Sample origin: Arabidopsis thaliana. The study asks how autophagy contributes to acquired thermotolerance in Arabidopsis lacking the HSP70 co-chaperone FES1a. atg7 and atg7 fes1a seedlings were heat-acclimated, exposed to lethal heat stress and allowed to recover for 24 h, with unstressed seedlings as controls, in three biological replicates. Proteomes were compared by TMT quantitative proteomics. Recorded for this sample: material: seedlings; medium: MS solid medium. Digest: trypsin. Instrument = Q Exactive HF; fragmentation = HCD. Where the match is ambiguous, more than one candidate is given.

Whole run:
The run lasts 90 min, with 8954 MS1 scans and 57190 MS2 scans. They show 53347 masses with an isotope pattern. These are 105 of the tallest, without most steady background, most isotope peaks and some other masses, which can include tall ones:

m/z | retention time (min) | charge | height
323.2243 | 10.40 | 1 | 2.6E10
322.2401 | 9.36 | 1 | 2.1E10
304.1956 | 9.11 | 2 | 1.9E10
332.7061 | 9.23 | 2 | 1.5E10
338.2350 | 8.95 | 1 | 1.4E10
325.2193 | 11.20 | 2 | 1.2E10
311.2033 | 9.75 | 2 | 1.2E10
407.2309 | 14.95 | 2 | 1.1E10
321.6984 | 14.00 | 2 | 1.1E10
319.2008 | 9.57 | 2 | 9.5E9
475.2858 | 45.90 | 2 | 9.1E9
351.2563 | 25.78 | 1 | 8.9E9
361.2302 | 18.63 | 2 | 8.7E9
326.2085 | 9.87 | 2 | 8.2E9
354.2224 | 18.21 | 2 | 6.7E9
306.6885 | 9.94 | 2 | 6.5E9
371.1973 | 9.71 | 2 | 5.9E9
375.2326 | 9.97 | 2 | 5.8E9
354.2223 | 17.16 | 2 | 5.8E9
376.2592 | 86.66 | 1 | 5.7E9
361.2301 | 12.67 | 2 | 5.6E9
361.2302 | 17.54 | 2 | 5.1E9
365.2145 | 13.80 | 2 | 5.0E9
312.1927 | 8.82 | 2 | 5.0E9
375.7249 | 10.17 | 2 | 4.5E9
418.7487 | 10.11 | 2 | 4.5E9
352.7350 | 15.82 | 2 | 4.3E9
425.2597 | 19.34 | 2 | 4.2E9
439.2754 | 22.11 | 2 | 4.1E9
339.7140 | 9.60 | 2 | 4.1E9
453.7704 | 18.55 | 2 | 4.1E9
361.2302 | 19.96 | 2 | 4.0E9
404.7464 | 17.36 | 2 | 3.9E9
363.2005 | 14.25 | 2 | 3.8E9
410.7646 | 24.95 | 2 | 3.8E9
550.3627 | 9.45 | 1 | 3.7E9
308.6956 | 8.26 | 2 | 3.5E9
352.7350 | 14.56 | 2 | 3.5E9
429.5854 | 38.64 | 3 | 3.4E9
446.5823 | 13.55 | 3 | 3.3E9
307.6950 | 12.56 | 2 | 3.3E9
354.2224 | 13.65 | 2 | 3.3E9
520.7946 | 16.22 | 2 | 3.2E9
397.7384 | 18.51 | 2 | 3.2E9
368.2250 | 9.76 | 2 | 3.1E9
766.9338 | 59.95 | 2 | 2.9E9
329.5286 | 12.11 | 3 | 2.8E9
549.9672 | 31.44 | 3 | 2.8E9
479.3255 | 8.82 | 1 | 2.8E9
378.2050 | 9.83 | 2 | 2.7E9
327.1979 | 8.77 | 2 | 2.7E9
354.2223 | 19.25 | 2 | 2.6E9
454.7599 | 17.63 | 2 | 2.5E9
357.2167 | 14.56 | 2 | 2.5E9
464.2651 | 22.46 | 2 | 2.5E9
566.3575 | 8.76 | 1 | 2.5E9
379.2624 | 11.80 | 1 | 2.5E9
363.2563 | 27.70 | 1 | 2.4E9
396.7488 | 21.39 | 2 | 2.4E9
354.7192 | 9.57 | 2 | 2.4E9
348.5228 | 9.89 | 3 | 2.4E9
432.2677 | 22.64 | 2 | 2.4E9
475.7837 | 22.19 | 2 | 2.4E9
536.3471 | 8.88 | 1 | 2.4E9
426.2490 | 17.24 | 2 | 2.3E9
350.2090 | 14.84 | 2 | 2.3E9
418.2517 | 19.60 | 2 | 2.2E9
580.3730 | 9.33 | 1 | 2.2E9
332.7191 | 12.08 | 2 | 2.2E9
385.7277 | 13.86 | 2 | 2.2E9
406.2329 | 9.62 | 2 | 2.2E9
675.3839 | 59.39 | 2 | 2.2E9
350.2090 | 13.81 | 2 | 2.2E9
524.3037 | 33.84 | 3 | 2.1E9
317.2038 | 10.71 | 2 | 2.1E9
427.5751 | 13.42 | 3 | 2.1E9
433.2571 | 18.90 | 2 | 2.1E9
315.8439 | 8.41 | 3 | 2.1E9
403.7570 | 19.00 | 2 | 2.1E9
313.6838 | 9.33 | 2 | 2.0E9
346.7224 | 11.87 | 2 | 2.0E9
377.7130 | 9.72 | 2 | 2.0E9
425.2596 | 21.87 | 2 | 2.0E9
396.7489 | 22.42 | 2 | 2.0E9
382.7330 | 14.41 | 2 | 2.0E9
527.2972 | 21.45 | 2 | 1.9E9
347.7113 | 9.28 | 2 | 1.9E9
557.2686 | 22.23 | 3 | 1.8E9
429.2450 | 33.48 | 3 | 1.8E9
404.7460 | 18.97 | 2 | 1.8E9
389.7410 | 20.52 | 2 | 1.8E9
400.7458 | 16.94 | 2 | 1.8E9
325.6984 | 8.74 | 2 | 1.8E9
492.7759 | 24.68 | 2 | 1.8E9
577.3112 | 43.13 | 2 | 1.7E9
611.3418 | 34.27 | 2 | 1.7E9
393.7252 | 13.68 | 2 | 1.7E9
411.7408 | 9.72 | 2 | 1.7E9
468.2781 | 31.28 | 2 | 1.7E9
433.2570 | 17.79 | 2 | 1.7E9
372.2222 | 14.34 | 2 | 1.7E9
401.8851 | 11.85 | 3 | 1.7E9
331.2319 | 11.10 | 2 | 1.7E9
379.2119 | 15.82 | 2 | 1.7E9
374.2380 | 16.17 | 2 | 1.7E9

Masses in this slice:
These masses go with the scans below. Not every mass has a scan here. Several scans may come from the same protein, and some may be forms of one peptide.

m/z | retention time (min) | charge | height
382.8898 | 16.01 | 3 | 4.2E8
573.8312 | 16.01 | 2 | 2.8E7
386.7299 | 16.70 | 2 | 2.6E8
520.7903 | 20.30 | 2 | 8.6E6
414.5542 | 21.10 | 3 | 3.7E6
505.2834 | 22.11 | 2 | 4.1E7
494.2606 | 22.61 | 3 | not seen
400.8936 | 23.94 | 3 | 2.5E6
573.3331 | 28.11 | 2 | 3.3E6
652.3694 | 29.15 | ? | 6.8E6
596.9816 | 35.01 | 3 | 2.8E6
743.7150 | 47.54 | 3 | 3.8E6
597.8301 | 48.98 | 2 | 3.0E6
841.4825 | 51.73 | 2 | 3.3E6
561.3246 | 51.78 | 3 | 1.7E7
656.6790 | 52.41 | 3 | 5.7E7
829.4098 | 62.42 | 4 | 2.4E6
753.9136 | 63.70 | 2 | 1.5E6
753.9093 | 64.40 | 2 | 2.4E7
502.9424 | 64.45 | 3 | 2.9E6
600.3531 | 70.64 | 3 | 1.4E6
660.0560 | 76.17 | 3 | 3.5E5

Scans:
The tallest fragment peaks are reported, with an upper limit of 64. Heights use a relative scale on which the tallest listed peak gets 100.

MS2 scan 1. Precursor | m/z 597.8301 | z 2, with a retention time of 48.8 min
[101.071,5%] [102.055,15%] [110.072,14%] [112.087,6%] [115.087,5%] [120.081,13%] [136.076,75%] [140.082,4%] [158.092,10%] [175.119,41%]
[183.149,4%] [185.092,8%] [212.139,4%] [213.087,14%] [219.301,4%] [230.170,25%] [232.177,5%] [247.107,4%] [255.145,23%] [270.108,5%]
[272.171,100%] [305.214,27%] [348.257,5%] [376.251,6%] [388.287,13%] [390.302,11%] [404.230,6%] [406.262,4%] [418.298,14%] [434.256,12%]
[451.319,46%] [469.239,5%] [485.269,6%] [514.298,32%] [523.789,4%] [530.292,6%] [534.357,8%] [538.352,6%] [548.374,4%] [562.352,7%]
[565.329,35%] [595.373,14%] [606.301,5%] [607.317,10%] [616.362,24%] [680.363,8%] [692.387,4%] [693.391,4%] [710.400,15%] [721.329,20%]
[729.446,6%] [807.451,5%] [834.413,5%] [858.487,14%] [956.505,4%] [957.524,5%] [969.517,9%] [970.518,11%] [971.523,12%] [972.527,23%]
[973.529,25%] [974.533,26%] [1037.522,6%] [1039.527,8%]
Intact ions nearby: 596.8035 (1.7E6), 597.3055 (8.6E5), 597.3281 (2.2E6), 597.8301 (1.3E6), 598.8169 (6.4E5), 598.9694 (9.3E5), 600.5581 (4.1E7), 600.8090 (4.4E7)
Peptide candidates:
1) (tmtpro)-LM(ox)DIEPR as its M+1 isotope (prob. 98%)
Source protein: Magnesium transporter MRS2-11, chloroplastic (MRS2-11, Q058N4)
Matched peaks: 272.171 is y2, 175.119 is y1, 565.329 is b2, 514.298 is y4, 305.214 is intact tag, 616.362 is b3-CH4SO, 255.145 is y2-NH3, 102.055 is Imm-E, 418.298 is b1, 858.487 is b5-CH4SO, 390.302 is a1, 158.092 is y1-NH3, 680.363 is b3, 112.087 is Imm-R-NH3, 729.446 is b4-CH4SO

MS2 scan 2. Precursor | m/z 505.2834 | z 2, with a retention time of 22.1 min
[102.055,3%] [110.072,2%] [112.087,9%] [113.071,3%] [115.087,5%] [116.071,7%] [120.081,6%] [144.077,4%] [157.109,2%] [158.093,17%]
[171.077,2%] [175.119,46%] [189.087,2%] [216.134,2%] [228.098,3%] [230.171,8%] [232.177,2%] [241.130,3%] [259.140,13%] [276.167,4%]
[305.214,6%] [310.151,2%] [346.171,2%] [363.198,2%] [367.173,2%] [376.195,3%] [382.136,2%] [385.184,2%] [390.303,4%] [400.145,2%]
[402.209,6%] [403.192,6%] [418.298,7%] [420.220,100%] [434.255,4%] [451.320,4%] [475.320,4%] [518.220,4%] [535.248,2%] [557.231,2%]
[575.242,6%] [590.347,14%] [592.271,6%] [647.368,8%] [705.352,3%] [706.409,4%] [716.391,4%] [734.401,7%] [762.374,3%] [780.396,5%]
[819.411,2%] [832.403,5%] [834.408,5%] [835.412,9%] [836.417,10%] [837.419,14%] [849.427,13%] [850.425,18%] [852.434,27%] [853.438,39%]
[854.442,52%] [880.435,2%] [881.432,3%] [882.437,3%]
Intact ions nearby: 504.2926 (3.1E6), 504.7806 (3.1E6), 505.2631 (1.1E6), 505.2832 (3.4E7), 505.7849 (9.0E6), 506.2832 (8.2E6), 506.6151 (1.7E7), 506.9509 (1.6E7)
Peptide candidates:
1) (tmtpro)-LGDGSTR (prob. 99%)
Source protein: V-type proton ATPase subunit B3 (VHA-B3, Q8W4E2) (or a close relative)
Matched peaks: 420.220 is y4, 175.119 is y1, 158.093 is y1-NH3, 590.347 is b3, 259.140 is y2-NH3, 112.087 is Imm-R-NH3, 647.368 is b4, 418.298 is b1, 734.401 is b5, 305.214 is intact tag, 592.271 is y6, 402.209 is y4-H2O, 403.192 is y4-NH3, 575.242 is y6-NH3, 276.167 is y2, 390.303 is a1, 518.220 is y5-NH3, 475.320 is b2, 716.391 is b5-H2O, 706.409 is a5, 535.248 is y5, 157.109 is y1-H2O, 189.087 is ST internal, 171.077 is ST-H2O internal, 346.171 is y3-NH3, 363.198 is y3

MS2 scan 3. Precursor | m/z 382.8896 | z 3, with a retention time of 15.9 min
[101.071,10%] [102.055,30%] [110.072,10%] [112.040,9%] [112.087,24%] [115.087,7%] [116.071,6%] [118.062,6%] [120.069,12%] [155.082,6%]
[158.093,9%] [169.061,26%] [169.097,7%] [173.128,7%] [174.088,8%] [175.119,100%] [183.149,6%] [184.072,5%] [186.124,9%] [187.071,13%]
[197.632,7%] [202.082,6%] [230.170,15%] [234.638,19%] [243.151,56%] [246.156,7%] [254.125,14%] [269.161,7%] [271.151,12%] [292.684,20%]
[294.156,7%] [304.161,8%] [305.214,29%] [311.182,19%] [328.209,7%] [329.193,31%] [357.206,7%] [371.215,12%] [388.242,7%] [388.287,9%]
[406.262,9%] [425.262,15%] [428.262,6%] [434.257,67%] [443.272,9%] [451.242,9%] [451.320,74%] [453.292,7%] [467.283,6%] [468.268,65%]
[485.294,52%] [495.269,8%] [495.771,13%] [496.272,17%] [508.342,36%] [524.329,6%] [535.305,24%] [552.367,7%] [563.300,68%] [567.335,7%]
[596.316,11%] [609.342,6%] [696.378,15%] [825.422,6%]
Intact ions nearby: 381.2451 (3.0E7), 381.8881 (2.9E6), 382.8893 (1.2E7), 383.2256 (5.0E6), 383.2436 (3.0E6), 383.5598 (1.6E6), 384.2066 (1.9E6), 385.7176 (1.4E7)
Peptide candidates:
1) (tmtpro)-EEVPGRR (prob. 99%)
Source protein: V-type proton ATPase subunit B3 (VHA-B3, Q8W4E2) (or a close relative)
Matched peaks: 175.119 is y1, 563.300 is b2, 434.257 is b1, 468.268 is y4-NH3, 243.151 is y4 2+, 485.294 is y4, 102.055 is Imm-E, 305.214 is intact tag, 112.087 is Imm-R-NH3, 535.305 is a2, 292.684 is y5 2+, 234.638 is y4-NH3 2+, 311.182 is PGR internal, 696.378 is y6-NH3, 371.215 is y3-NH3, 406.262 is a1, 158.093 is y1-NH3, 388.242 is y3, 357.206 is y6 2+, 567.335 is y5-NH3, 467.283 is y4-H2O, 155.082 is PG internal

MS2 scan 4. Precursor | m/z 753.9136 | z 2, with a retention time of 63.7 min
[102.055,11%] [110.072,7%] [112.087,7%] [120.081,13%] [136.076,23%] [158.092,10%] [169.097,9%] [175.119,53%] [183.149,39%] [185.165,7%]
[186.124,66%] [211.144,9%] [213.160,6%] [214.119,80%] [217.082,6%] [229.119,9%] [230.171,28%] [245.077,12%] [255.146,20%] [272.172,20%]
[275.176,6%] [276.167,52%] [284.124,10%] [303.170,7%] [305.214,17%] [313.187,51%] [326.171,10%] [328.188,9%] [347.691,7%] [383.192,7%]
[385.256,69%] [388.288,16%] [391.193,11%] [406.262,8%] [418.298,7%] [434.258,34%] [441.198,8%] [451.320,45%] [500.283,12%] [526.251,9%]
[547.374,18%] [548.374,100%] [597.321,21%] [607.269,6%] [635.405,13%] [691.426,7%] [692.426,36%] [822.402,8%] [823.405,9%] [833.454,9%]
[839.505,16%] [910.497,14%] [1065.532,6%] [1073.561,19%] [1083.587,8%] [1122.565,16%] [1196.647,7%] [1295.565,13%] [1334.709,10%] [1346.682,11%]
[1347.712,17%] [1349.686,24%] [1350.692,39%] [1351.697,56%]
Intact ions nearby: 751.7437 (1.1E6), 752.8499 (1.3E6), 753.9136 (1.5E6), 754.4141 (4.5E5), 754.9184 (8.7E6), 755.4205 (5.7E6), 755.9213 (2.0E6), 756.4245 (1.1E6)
Peptide candidates:
1) (tmtpro)-EYPIAEDLPR (prob. 99%)
Source protein: Probable phosphoglucomutase, cytoplasmic 2 (At1g70730, Q9SGC1)
Matched peaks: 385.256 is y3, 175.119 is y1, 434.258 is b1, 136.076 is Imm-Y, 597.321 is b2, 255.146 is y2-NH3, 272.172 is y2, 1073.561 is y9, 305.214 is intact tag, 1122.565 is b7, 910.497 is y8, 500.283 is y4, 102.055 is Imm-E, 326.171 is DLP internal, 158.092 is y1-NH3, 526.251 is PIAED internal, 406.262 is a1, 112.087 is Imm-R-NH3

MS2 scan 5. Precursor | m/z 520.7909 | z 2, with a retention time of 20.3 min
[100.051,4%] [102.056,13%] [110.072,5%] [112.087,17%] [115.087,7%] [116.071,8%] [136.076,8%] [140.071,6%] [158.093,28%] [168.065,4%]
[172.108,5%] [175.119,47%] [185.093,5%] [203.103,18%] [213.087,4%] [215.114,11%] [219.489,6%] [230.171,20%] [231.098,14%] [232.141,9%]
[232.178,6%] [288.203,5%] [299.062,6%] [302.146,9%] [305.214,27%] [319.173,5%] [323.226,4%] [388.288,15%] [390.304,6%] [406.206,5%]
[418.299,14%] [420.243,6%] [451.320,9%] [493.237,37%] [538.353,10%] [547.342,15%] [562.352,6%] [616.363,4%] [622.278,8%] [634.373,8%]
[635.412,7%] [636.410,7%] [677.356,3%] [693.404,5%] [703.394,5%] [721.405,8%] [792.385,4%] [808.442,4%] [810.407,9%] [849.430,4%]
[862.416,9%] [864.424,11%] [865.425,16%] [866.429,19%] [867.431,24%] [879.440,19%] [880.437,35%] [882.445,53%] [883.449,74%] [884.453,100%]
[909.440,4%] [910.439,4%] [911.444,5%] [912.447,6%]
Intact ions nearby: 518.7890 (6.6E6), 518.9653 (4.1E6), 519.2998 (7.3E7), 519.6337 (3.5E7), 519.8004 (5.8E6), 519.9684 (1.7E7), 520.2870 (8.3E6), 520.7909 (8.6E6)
Peptide candidates:
1) (tmtpro)-LESSSGR as its M+1 isotope (prob. 99%)
Source protein: Protein BONZAI 2 (BON2, Q5S1W2) (or a close relative)
Matched peaks: 175.119 is y1, 493.237 is y5, 158.093 is y1-NH3, 305.214 is intact tag, 112.087 is Imm-R-NH3, 547.342 is b2, 418.299 is b1, 102.056 is Imm-E, 215.114 is y2-NH3, 302.146 is y3-NH3, 232.141 is y2, 634.373 is b3, 721.405 is b4, 622.278 is y6, 390.304 is a1, 703.394 is b4-H2O, 319.173 is y3, 406.206 is y4, 808.442 is b5, 616.363 is b3-H2O

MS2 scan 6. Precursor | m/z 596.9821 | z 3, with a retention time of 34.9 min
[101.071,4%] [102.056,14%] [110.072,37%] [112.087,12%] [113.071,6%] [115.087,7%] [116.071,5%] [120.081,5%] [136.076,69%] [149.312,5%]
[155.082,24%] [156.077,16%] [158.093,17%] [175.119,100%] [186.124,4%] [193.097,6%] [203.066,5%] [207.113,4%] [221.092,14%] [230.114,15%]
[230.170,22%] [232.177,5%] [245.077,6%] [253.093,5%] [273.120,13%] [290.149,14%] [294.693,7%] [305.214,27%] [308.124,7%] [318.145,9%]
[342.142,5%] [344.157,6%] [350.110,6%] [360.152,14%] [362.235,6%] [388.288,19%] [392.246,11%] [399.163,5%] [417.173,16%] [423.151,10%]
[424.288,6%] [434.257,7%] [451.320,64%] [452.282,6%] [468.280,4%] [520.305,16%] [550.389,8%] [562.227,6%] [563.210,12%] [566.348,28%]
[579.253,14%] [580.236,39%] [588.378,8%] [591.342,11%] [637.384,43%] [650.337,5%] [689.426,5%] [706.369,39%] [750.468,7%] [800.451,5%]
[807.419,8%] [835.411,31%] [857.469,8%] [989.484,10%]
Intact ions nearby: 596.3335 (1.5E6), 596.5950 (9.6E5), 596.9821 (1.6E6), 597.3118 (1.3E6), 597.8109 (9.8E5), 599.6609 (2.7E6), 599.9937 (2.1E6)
Peptide candidates:
1) (tmtpro)-SQADEPGYADK(tmtpro) (prob. 99%)
Source protein: Bms1-type G domain-containing protein (AXX17_At1g06360, A0A178WK84)
Matched peaks: 136.076 is Imm-Y, 451.320 is y1, 637.384 is y3, 706.369 is b4, 835.411 is b5, 566.348 is y2, 305.214 is intact tag, 520.305 is b2, 102.056 is Imm-E, 392.246 is b1, 591.342 is b3, 989.484 is b7, 318.145 is PGY internal, 807.419 is a5, 857.469 is y5, 800.451 is y4, 101.071 is Imm-Q

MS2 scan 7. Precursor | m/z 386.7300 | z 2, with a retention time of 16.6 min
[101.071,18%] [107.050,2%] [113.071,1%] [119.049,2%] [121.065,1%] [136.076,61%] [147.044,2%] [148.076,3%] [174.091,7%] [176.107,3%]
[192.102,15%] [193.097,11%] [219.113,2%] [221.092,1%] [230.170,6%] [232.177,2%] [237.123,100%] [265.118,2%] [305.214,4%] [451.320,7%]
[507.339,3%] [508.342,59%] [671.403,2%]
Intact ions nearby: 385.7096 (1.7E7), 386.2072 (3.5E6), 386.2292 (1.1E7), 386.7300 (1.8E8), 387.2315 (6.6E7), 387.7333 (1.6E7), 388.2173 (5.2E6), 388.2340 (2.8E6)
Peptide candidates: unidentified

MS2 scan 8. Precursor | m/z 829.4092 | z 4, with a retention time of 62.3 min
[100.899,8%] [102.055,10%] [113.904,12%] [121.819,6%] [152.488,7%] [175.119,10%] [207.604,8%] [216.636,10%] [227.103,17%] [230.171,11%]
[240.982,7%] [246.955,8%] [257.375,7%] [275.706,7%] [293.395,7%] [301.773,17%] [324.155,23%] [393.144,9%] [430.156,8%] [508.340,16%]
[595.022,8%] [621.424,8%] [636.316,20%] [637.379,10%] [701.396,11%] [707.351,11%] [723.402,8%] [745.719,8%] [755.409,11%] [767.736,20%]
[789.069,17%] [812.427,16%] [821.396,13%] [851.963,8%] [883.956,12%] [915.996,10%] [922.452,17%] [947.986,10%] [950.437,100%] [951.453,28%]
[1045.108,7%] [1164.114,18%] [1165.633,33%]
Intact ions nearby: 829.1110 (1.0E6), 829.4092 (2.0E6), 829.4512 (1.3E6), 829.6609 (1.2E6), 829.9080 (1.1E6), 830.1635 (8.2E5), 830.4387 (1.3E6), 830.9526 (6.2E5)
Peptide candidates:
1) (tmtpro)-TDDAGGEPPEFGAAADGDADRNM(ox)ILGK(tmtpro) (prob. 90%)
Source protein: Probable phosphoglucomutase, cytoplasmic 2 (At1g70730, Q9SGC1)
Matched peaks: 950.437 is b7, 324.155 is EPP internal, 636.316 is b3, 789.069 is y20 3+, 508.340 is y2, 821.396 is b6, 883.956 is y14 2+, 707.351 is b4, 755.409 is y11 2+, 947.986 is y16 2+, 102.055 is Imm-E, 723.402 is y11-CH4SO 2+, 621.424 is y3

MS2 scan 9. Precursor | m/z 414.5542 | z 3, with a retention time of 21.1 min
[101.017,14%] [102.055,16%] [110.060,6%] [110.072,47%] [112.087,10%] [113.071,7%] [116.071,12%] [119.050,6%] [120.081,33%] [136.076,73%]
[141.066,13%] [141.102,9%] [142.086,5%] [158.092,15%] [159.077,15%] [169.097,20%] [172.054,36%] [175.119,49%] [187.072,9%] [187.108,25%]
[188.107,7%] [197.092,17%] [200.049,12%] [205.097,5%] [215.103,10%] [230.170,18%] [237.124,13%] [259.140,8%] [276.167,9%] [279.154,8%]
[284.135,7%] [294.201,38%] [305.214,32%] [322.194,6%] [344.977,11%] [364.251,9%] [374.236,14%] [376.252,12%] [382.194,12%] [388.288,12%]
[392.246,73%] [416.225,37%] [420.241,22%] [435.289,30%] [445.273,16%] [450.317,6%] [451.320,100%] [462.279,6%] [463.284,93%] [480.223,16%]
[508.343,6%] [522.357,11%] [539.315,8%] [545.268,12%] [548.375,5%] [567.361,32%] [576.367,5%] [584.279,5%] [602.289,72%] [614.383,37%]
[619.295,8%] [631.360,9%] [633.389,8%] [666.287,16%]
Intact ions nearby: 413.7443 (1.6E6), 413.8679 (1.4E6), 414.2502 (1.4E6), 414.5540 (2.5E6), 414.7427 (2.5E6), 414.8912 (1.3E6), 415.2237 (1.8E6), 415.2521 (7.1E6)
Peptide candidates:
1) (tmtpro)-SAIGEGM(ox)TR (prob. 99%)
Source protein: V-type proton ATPase subunit B3 (VHA-B3, Q8W4E2) (or a close relative)
Matched peaks: 463.284 is b2, 392.246 is b1, 602.289 is y6-CH4SO, 175.119 is y1, 416.225 is y4-CH4SO, 305.214 is intact tag, 435.289 is a2, 480.223 is y4, 666.287 is y6, 102.055 is Imm-E, 445.273 is b2-H2O, 158.092 is y1-NH3, 545.268 is y5-CH4SO, 112.087 is Imm-R-NH3, 276.167 is y2, 364.251 is a1, 259.140 is y2-NH3, 633.389 is b4, 576.367 is b3, 548.375 is a3

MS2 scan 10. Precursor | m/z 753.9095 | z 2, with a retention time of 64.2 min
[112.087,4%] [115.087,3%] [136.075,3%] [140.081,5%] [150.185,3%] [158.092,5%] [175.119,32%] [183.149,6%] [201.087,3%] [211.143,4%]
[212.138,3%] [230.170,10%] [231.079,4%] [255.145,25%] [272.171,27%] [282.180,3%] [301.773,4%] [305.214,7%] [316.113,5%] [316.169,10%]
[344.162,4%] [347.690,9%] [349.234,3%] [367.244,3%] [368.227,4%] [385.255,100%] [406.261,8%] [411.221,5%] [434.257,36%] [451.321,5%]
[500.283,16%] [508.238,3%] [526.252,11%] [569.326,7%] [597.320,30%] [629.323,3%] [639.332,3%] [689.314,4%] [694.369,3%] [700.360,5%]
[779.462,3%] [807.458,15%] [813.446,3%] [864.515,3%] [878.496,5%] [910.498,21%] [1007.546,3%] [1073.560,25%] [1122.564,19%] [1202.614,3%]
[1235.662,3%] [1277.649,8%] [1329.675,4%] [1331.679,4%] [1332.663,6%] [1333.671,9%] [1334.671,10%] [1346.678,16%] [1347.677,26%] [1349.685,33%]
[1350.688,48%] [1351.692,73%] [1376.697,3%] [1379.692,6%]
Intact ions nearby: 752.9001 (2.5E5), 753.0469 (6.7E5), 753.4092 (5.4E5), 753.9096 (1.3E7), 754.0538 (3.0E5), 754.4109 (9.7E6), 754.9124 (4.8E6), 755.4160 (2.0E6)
The same precursor as scan 4. Recurring here: that scan's b2, b7, y1, y2, y3, y4, y8 and y9.
Peptide candidates:
1) (tmtpro)-EYPIAEDLPR (prob. 99%)
Source protein: Probable phosphoglucomutase, cytoplasmic 2 (At1g70730, Q9SGC1)
Matched peaks: 385.255 is y3, 434.257 is b1, 175.119 is y1, 597.320 is b2, 272.171 is y2, 255.145 is y2-NH3, 1073.560 is y9, 910.498 is y8, 1122.564 is b7, 500.283 is y4, 807.458 is b4, 526.252 is PIAED internal, 406.261 is a1, 569.326 is a2, 305.214 is intact tag, 183.149 is PI-CO internal, 158.092 is y1-NH3, 316.113 is AED internal, 878.496 is b5, 700.360 is y6, 411.221 is PIAE internal, 112.087 is Imm-R-NH3, 368.227 is y3-NH3, 211.143 is PI internal, 639.332 is PIAEDL internal, 1007.546 is b6, 779.462 is a4, 813.446 is y7, 282.180 is PIA internal, 201.087 is AE internal, 694.369 is b3, 629.323 is y5, 367.244 is y3-H2O, 136.075 is Imm-Y

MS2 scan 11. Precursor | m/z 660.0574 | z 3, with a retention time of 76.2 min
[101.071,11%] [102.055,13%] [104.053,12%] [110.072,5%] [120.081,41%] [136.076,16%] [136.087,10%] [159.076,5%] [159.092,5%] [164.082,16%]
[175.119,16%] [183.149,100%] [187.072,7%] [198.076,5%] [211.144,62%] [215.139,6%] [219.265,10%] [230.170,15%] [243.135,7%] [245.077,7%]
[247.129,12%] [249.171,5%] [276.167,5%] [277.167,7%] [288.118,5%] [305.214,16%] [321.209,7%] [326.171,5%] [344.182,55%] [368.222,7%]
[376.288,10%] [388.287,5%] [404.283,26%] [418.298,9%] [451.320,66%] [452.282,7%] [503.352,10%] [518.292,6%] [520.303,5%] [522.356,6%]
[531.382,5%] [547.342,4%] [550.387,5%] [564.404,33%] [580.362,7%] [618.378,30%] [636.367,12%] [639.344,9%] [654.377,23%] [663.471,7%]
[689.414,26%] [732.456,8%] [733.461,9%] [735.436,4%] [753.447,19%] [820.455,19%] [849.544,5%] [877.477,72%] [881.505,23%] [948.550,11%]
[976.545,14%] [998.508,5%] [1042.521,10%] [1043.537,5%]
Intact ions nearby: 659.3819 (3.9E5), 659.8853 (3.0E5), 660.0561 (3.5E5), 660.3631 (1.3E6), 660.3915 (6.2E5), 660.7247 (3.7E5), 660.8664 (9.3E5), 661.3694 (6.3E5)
Peptide candidates:
1) (tmtpro)-FTTVQFTGEVLK(tmtpro) (prob. 99%)
Source protein: V-type proton ATPase subunit B3 (VHA-B3, Q8W4E2) (or a close relative)
Matched peaks: 451.320 is y1, 120.081 is Imm-F, 564.404 is y2, 881.505 is b5, 654.377 is b3, 753.447 is b4, 305.214 is intact tag, 102.055 is Imm-E, 636.367 is b3-H2O, 101.071 is Imm-Q, 663.471 is y3, 452.282 is b1, 288.118 is TGE internal, 735.436 is b4-H2O

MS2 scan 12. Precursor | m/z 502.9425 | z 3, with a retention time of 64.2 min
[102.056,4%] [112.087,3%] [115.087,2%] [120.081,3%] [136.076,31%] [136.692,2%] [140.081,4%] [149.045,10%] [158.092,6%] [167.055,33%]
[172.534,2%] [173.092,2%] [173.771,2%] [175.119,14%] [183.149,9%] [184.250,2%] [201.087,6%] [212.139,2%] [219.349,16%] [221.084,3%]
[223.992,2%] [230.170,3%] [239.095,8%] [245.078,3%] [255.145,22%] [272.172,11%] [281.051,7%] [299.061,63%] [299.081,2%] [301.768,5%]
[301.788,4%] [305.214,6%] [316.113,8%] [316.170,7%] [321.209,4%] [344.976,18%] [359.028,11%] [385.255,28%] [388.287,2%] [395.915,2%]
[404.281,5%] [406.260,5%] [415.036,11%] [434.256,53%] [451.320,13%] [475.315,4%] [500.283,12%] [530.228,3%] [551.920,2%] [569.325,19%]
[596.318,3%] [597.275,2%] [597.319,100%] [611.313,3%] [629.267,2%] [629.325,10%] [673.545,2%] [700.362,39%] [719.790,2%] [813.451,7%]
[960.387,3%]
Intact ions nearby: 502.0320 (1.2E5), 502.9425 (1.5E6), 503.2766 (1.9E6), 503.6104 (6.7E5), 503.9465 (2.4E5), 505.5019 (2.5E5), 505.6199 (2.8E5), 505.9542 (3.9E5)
Same neutral mass as scan 10, in a different charge state and at about the same time. The peaks in common include scan 10's b2, y1, y2, y3, y4, y5, y6 and y7.
Peptide candidates:
1) (tmtpro)-EYPIAEDLPR (prob. 99%)
Source protein: Probable phosphoglucomutase, cytoplasmic 2 (At1g70730, Q9SGC1)
Matched peaks: 597.319 is b2, 434.256 is b1, 700.362 is y6, 136.076 is Imm-Y, 385.255 is y3, 255.145 is y2-NH3, 569.325 is a2, 175.119 is y1, 500.283 is y4, 272.172 is y2, 629.325 is y5, 316.113 is AED internal, 813.451 is y7, 201.087 is AE internal, 158.092 is y1-NH3, 305.214 is intact tag, 406.260 is a1, 102.056 is Imm-E, 611.313 is y5-H2O, 112.087 is Imm-R-NH3, 245.078 is ED internal, 173.092 is AE-CO internal

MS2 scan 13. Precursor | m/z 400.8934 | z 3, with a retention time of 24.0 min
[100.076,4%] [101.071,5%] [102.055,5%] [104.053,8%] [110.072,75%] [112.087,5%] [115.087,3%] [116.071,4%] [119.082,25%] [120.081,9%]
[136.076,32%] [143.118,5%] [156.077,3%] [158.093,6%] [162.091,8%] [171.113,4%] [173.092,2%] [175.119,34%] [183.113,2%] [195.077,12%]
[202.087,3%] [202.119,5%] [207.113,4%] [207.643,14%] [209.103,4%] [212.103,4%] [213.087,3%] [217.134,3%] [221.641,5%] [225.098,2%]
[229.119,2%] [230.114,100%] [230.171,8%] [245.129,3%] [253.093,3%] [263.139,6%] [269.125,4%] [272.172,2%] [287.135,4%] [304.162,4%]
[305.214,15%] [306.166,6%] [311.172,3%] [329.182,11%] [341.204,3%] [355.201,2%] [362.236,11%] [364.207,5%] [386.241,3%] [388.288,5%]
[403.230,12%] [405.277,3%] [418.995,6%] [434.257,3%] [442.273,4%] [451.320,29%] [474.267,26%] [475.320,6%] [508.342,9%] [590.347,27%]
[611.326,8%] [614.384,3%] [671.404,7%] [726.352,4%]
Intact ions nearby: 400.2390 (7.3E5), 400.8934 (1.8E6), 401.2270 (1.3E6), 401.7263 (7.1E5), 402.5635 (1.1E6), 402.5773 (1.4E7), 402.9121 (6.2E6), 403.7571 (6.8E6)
Peptide candidates:
1) (tmtpro)-GLDHAVER (prob. 99%)
Source protein: F14O23.23 protein (At1g71850, Q9M9G1)
Matched peaks: 110.072 is Imm-H, 175.119 is y1, 590.347 is b3, 474.267 is y4, 305.214 is intact tag, 403.230 is y3, 362.236 is b1, 611.326 is y5, 158.093 is y1-NH3, 306.166 is y5 2+, 475.320 is b2, 112.087 is Imm-R-NH3, 364.207 is b4 2+, 202.119 is y3 2+, 102.055 is Imm-E, 726.352 is y6, 304.162 is y2, 287.135 is y2-NH3, 355.201 is b4-H2O 2+

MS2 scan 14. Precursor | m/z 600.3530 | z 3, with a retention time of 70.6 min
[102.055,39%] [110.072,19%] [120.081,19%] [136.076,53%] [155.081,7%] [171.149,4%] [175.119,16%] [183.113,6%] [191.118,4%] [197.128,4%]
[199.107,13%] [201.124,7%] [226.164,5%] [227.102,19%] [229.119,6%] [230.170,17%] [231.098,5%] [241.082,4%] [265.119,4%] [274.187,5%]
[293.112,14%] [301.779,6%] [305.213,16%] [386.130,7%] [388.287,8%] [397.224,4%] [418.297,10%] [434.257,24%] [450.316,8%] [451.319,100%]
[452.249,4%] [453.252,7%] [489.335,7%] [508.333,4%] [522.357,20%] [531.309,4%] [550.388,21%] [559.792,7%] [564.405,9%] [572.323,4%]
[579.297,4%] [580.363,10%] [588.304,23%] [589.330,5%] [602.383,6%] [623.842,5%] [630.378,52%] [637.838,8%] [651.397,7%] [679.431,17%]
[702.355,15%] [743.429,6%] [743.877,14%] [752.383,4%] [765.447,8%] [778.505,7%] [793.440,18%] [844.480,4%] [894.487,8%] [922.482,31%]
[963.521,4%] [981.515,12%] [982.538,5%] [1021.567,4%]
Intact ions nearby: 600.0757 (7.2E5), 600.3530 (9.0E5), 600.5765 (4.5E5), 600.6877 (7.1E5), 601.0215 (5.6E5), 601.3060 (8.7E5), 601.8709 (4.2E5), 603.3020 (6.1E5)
Peptide candidates:
1) (tmtpro)-EPVYEVVEVK(tmtpro) (prob. 99%)
Source protein: Magnesium transporter MRS2-11, chloroplastic (MRS2-11, Q058N4)
Matched peaks: 451.319 is y1, 136.076 is Imm-Y, 630.378 is b3, 102.055 is Imm-E, 922.482 is b5, 434.257 is b1, 588.304 is PVYEV internal, 550.388 is y2, 793.440 is b4, 679.431 is y3, 305.213 is intact tag, 293.112 is YE internal, 894.487 is a5, 765.447 is a4, 201.124 is EV-CO internal, 778.505 is y4, 229.119 is EV internal, 602.383 is a3, 226.164 is y1 2+, 531.309 is b2, 265.119 is YE-CO internal, 197.128 is PV internal

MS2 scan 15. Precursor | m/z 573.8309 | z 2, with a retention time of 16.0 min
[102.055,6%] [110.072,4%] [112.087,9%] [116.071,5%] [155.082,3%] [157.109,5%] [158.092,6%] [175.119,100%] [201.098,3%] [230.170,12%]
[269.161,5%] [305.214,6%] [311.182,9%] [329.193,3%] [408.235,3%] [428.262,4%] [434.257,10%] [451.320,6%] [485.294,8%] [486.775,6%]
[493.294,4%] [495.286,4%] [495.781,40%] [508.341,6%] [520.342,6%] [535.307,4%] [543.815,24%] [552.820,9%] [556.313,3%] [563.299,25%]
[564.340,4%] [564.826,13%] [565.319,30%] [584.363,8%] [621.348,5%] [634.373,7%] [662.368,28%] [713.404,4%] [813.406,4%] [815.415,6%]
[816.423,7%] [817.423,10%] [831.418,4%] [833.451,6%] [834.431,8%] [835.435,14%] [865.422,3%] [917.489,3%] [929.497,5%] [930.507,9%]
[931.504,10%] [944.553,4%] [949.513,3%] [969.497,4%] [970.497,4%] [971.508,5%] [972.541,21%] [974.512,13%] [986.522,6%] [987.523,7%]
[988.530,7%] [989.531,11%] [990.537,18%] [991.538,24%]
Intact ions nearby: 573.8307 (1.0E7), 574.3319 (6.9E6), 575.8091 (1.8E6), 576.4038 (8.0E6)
Same neutral mass as scan 3, in a different charge state and at about the same time. Shared peaks include that scan's b1, b2, y1 and y4.
Peptide candidates:
1) (tmtpro)-EEVPGRR (prob. 70%)
Source protein: V-type proton ATPase subunit B3 (VHA-B3, Q8W4E2) (or a close relative), if the peptide is right
Matched peaks: 175.119 is y1, 565.319 is precursor-NH3 2+, 662.368 is b3, 563.299 is b2, 972.541 is b6, 564.826 is precursor-H2O 2+, 434.257 is b1, 311.182 is PGR internal, 112.087 is Imm-R-NH3, 584.363 is y5, 485.294 is y4, 634.373 is a3, 305.214 is intact tag, 486.775 is b6 2+, 158.092 is y1-NH3, 102.055 is Imm-E, 157.109 is y1-H2O, 944.553 is a6, 713.404 is y6, 535.307 is a2, 155.082 is PG internal

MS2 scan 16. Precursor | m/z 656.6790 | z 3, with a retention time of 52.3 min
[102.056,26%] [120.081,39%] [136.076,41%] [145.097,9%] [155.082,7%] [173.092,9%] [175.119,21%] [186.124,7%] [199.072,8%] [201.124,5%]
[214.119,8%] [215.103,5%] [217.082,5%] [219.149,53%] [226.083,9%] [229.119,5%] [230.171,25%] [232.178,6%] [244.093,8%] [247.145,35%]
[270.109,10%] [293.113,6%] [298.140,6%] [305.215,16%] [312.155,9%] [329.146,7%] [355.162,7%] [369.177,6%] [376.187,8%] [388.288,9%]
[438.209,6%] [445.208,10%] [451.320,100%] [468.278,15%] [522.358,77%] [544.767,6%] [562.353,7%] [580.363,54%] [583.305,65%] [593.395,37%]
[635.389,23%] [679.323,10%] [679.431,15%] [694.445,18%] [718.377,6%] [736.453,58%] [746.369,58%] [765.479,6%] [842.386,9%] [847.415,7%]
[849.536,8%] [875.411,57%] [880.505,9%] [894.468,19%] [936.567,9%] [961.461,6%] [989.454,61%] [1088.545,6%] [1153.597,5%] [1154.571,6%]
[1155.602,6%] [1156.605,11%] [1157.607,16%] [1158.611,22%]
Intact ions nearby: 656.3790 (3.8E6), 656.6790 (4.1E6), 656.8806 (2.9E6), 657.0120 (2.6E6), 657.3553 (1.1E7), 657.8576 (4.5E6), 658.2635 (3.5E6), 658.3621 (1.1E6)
Peptide candidates:
1) (tmtpro)-YDYENVDATAAK(tmtpro) (prob. 99%)
Source protein: Probable phosphoglucomutase, cytoplasmic 2 (At1g70730, Q9SGC1)
Matched peaks: 451.320 is y1, 522.358 is y2, 583.305 is b2, 989.454 is b5, 746.369 is b3, 875.411 is b4, 136.076 is Imm-Y, 593.395 is y3, 102.056 is Imm-E, 694.445 is y4, 305.215 is intact tag, 468.278 is b1, 226.083 is EN-H2O internal, 880.505 is y6, 145.097 is AT-CO internal, 173.092 is AT internal, 214.119 is NV internal, 244.093 is EN internal, 186.124 is NV-CO internal, 155.082 is AT-H2O internal, 329.146 is NVD internal, 847.415 is a4, 765.479 is y5, 961.461 is a5, 293.113 is YE internal, 718.377 is a3, 215.103 is VD internal

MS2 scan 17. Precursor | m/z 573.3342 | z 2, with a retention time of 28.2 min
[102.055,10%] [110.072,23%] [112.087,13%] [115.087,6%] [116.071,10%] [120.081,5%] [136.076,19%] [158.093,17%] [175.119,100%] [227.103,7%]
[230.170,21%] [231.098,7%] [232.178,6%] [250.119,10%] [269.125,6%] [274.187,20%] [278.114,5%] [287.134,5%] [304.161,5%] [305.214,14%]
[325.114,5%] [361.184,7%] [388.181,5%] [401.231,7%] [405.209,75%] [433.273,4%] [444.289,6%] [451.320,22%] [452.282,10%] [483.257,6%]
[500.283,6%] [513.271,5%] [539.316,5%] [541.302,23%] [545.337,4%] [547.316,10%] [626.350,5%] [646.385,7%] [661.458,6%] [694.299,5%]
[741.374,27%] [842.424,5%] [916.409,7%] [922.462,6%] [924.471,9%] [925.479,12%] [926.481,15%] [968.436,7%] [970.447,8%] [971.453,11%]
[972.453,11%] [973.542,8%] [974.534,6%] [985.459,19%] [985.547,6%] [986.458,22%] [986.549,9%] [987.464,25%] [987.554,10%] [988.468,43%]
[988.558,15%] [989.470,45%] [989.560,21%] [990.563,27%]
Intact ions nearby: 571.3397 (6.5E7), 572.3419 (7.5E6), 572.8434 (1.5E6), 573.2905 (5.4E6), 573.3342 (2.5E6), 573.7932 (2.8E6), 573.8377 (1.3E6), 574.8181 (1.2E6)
Peptide candidates:
1) (tmtpro)-QNVPEVR (prob. 95%)
Source protein: Bms1-type G domain-containing protein (AXX17_At1g06360, A0A178WK84)
Matched peaks: 175.119 is y1, 274.187 is y2, 158.093 is y1-NH3, 305.214 is intact tag, 112.087 is Imm-R-NH3, 547.316 is b2, 102.055 is Imm-E, 646.385 is b3, 483.257 is y4-NH3, 500.283 is y4, 433.273 is b1

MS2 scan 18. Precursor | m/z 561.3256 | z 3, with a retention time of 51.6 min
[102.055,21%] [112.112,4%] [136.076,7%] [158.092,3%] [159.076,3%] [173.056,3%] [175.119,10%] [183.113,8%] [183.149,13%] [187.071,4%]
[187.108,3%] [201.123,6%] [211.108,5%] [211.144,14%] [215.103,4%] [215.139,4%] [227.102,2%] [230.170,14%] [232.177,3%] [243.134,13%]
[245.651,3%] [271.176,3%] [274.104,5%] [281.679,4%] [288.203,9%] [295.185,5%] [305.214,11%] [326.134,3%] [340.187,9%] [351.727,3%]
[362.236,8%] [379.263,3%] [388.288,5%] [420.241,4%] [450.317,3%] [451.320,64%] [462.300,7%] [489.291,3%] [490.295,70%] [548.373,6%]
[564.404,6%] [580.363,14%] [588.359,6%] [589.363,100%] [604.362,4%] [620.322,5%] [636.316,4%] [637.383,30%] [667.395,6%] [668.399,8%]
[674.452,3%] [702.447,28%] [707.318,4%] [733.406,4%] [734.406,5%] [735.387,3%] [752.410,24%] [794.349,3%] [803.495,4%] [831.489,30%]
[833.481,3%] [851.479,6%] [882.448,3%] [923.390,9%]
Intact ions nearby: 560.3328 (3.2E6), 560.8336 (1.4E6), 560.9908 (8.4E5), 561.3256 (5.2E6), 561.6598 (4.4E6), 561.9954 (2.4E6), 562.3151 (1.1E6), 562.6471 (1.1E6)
Peptide candidates:
1) (tmtpro)-GQVLEVDGEK(tmtpro) (prob. 99%)
Source protein: V-type proton ATPase subunit B3 (VHA-B3, Q8W4E2) (or a close relative)
Matched peaks: 589.363 is b3, 490.295 is b2, 451.320 is y1, 831.489 is b5, 637.383 is y3, 702.447 is b4, 752.410 is y4, 102.055 is Imm-E, 580.363 is y2, 243.134 is LE internal, 305.214 is intact tag, 362.236 is b1, 462.300 is a2, 851.479 is y5, 734.406 is y4-H2O, 187.071 is GE internal, 803.495 is a5, 215.103 is VD internal, 215.139 is LE-CO internal, 281.679 is y2-H2O 2+, 159.076 is GE-CO internal, 187.108 is VD-CO internal, 674.452 is a4, 735.387 is y4-NH3, 173.056 is DG internal

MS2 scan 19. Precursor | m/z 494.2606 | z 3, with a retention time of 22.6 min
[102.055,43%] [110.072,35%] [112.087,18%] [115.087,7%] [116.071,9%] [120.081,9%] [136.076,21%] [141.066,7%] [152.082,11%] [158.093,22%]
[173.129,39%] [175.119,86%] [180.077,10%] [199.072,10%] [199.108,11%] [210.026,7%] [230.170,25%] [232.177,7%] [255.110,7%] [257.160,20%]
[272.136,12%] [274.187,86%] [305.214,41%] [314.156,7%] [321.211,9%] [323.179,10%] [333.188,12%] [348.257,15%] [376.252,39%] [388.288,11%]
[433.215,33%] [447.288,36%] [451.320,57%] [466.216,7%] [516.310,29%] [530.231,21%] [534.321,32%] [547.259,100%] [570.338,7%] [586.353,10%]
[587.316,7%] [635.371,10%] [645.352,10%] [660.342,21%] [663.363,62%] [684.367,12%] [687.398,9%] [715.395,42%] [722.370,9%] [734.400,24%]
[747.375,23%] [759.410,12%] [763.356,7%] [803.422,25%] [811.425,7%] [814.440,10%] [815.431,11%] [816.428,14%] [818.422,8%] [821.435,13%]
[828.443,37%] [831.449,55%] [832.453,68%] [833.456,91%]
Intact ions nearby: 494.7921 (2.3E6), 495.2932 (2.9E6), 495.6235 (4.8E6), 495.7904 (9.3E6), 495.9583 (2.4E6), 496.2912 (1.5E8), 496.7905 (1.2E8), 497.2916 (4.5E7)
Peptide candidates:
1) (tmtpro)-AASEASINGSNR (prob. 99%)
Source protein: Uracil phosphoribosyltransferase, chloroplastic (UPP, Q9M336)
Matched peaks: 547.259 is y5, 175.119 is y1, 663.363 is b4, 102.055 is Imm-E, 305.214 is intact tag, 376.252 is b1, 447.288 is b2, 433.215 is y4, 534.321 is b3, 516.310 is b3-H2O, 803.422 is b6-H2O, 734.400 is b5, 747.375 is y7, 158.093 is y1-NH3, 530.231 is y5-NH3, 660.342 is y6, 112.087 is Imm-R-NH3, 348.257 is a1, 821.435 is b6, 272.136 is y2-NH3, 635.371 is a4, 645.352 is b4-H2O

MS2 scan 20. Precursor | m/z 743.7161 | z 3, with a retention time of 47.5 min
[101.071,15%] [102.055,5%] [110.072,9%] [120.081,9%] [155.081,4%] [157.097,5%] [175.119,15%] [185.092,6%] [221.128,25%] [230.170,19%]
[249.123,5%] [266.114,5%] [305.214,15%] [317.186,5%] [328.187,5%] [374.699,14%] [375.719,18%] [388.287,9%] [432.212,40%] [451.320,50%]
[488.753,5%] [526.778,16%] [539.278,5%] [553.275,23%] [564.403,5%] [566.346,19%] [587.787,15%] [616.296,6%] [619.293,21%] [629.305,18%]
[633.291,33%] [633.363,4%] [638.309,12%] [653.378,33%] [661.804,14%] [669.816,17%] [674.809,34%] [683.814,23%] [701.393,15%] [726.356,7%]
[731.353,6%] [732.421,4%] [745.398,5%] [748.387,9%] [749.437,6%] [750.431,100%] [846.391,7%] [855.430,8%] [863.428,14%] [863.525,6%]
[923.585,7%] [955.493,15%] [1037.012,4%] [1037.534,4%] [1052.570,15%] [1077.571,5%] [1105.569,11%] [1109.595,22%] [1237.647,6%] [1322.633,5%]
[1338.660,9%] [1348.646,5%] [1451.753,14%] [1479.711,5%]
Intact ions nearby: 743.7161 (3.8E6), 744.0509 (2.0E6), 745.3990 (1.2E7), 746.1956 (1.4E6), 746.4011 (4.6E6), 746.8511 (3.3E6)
Peptide candidates:
1) (tmtpro)-RGDDDLEC(cam)TLPSDK(tmtpro) (prob. 99%)
Source protein: Magnesium transporter MRS2-11, chloroplastic (MRS2-11, Q058N4)
Matched peaks: 750.431 is y4, 451.320 is y1, 432.212 is b5 2+, 674.809 is b9-H2O 2+, 633.291 is b8 2+, 653.378 is y3, 683.814 is b9 2+, 553.275 is b7 2+, 566.346 is y2, 375.719 is y4 2+, 305.214 is intact tag, 374.699 is b4 2+, 748.387 is b4, 846.391 is b5-NH3, 185.092 is PS internal, 157.097 is PS-CO internal, 102.055 is Imm-E, 488.753 is b6 2+, 317.186 is b3 2+, 1479.711 is b10, 633.363 is b3, 732.421 is y4-H2O

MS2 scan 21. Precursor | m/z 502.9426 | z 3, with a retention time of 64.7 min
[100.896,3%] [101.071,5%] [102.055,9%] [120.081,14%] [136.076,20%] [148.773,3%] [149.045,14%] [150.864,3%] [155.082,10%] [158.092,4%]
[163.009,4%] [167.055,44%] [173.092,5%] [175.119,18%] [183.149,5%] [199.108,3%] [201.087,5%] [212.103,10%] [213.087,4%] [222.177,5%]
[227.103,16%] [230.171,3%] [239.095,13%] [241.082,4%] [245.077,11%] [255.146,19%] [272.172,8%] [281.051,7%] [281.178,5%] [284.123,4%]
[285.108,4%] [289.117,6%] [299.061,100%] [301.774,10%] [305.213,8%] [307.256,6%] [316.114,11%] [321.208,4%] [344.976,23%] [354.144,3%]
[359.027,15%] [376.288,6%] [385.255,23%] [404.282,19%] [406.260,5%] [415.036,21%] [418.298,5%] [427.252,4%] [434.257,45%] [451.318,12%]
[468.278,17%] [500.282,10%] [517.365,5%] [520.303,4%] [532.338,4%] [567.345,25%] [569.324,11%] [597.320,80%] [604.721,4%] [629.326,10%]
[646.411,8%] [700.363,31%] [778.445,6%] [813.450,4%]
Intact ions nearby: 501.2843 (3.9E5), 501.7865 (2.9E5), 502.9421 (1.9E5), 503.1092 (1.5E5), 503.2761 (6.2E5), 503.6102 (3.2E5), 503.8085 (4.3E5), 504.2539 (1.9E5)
Same precursor as scan 12. The peaks in common include that scan's b2, y1, y2, y3, y4, y5, y6 and y7.
Peptide candidates:
1) (tmtpro)-EYPIAEDLPR (prob. 99%)
Source protein: Probable phosphoglucomutase, cytoplasmic 2 (At1g70730, Q9SGC1)
Matched peaks: 597.320 is b2, 434.257 is b1, 700.363 is y6, 385.255 is y3, 136.076 is Imm-Y, 255.146 is y2-NH3, 175.119 is y1, 316.114 is AED internal, 569.324 is a2, 629.326 is y5, 500.282 is y4, 102.055 is Imm-E, 305.213 is intact tag, 272.172 is y2, 406.260 is a1, 813.450 is y7, 158.092 is y1-NH3

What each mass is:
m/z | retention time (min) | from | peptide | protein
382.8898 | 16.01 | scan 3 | (tmtpro)-EEVPGRR | VHA-B3 (or a close relative)
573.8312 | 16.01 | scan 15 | (tmtpro)-EEVPGRR (uncertain) | VHA-B3 (or a close relative), if the peptide is right
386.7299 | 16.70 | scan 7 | unassigned | -
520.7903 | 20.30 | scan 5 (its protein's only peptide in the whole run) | (tmtpro)-LESSSGR as its M+1 isotope | BON2 (or a close relative) (rests on one peptide)
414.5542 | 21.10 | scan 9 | (tmtpro)-SAIGEGM(ox)TR | VHA-B3 (or a close relative)
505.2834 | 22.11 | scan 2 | (tmtpro)-LGDGSTR | VHA-B3 (or a close relative)
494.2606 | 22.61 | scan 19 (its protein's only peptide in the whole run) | (tmtpro)-AASEASINGSNR | UPP (rests on one peptide)
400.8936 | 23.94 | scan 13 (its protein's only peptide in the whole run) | (tmtpro)-GLDHAVER | F14O23.23 protein (Q9M9G1) (rests on one peptide)
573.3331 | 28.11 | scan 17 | (tmtpro)-QNVPEVR | Bms1-type G domain-containing protein (A0A178WK84)
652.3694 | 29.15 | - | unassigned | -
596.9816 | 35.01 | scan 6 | (tmtpro)-SQADEPGYADK(tmtpro) | Bms1-type G domain-containing protein (A0A178WK84)
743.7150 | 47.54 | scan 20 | (tmtpro)-RGDDDLEC(cam)TLPSDK(tmtpro) | MRS2-11
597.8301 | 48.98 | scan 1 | (tmtpro)-LM(ox)DIEPR as its M+1 isotope | MRS2-11
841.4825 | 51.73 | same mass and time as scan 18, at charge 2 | (tmtpro)-GQVLEVDGEK(tmtpro) | VHA-B3 (or a close relative)
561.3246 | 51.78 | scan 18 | (tmtpro)-GQVLEVDGEK(tmtpro) | VHA-B3 (or a close relative)
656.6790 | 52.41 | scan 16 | (tmtpro)-YDYENVDATAAK(tmtpro) | At1g70730
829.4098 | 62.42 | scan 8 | (tmtpro)-TDDAGGEPPEFGAAADGDADRNM(ox)ILGK(tmtpro) | At1g70730
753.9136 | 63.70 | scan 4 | (tmtpro)-EYPIAEDLPR | At1g70730
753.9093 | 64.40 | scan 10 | (tmtpro)-EYPIAEDLPR | At1g70730
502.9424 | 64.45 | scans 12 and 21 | (tmtpro)-EYPIAEDLPR | At1g70730
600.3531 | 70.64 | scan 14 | (tmtpro)-EPVYEVVEVK(tmtpro) | MRS2-11
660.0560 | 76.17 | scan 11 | (tmtpro)-FTTVQFTGEVLK(tmtpro) | VHA-B3 (or a close relative)

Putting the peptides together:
- Scans 1, 14 and 20: 3 peptides of Magnesium transporter MRS2-11, chloroplastic (MRS2-11, Q058N4). These scans cover residues 127-136, 255-261 and 326-339 of its 459 residues.
- Scans 2, 3, 9, 11 and 18: 5 peptides of V-type proton ATPase subunit B3 (VHA-B3, Q8W4E2). These scans cover residues 48-54, 56-65, 81-92, 292-298 and 381-389 of its 487 residues. Each could also come from a close relative. Scan 15 may belong here too.
- Scans 4, 8, 10, 12, 16 and 21: 3 peptides of Probable phosphoglucomutase, cytoplasmic 2 (At1g70730, Q9SGC1). These scans cover residues 163-172, 286-312 and 450-461 of its 585 residues.
- Scans 6 and 17: 2 peptides of Bms1-type G domain-containing protein (AXX17_At1g06360, A0A178WK84). These scans cover residues 110-116 and 738-748 of its 1175 residues.